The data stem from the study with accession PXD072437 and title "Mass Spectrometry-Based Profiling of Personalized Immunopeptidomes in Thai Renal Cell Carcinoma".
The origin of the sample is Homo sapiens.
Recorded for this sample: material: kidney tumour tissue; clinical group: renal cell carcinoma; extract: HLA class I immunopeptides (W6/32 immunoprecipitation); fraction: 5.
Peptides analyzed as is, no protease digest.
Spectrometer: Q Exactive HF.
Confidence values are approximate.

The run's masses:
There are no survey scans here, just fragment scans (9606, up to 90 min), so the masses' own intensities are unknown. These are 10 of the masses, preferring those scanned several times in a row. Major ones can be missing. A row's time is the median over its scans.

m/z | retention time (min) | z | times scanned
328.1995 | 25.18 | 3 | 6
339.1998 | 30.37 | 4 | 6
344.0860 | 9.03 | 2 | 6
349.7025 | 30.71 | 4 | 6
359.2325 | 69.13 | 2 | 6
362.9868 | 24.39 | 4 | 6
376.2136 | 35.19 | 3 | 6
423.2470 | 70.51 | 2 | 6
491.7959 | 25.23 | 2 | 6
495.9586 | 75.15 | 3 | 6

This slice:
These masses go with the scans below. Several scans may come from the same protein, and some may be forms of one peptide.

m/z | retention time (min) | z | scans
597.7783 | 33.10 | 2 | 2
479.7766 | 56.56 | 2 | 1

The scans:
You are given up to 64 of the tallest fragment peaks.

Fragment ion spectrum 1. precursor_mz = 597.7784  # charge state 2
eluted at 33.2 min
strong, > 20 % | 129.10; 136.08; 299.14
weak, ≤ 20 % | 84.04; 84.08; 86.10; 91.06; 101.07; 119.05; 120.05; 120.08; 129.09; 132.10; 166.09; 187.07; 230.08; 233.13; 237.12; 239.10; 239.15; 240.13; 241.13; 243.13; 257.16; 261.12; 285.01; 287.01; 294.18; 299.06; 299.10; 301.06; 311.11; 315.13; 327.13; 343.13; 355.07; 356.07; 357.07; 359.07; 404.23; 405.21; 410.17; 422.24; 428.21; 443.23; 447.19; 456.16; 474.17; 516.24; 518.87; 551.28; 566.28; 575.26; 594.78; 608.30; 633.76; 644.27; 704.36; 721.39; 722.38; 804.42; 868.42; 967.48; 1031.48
Fragment assignments: y1 +F at 166.09, y2 +K at 294.18, y3 +Q at 422.24, y4 +E at 551.28, y5 +G at 608.30, y6 +I at 721.39, y7 +M(+15.99) at 868.42, y8 +Y at 1031.48, y8(2+) at 516.24, b2 +YY at 327.13, b3 +M(+15.99) at 474.17, b5 +IG at 644.27, y3-18 at 404.23, y3-17 at 405.21, y6-17 at 704.36, y7-64 at 804.42, b3-64 at 410.17, b3-18 at 456.16, a2 at 299.14, internal GE at 187.07, internal M(+15.99)I-28 at 233.13, internal QK at 257.16, internal M(+15.99)I at 261.12, internal YM(+15.99) at 311.11, internal GEQ at 315.13, internal IGEQ at 428.21, internal GEQK at 443.23, internal M(+15.99)IGE at 447.19, imm. E-18 at 84.04, imm. K-17 at 84.08, imm. L/I at 86.10, imm. Q at 101.07, imm. F at 120.08, imm. Y at 136.08
Best match: YYM(+15.99)IGEQKF
Probability correct: 99%
Source protein: Nicotinamide N-methyltransferase (NNMT, P40261)

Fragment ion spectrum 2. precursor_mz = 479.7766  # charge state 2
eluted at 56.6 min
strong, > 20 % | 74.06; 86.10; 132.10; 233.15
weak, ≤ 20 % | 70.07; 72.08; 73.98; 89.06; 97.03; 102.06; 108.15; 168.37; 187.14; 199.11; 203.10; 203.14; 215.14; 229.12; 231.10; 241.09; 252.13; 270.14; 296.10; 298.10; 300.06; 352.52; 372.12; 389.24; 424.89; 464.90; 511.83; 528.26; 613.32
Fragment assignments: y1 +I at 132.10, y2 +T at 233.15, b2 +TE at 231.10, b6 at 613.32, y2-18 at 215.14, a1 at 74.06, a2 at 203.10, internal PT at 199.11, internal PTA at 270.14, imm. P at 70.07, imm. L/I at 86.10, imm. E at 102.06
Best match: TEIPTAITI
Probability correct: 90%
Close rivals: TLEPTALTI [5%]
Source protein: Inositol 1,4,5-trisphosphate-gated calcium channel ITPR3 (ITPR3, Q14573)

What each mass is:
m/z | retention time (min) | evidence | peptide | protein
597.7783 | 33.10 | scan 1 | YYM(+15.99)IGEQKF | NNMT
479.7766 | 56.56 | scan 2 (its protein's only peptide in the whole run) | TEIPTAITI | ITPR3 (rests on one peptide)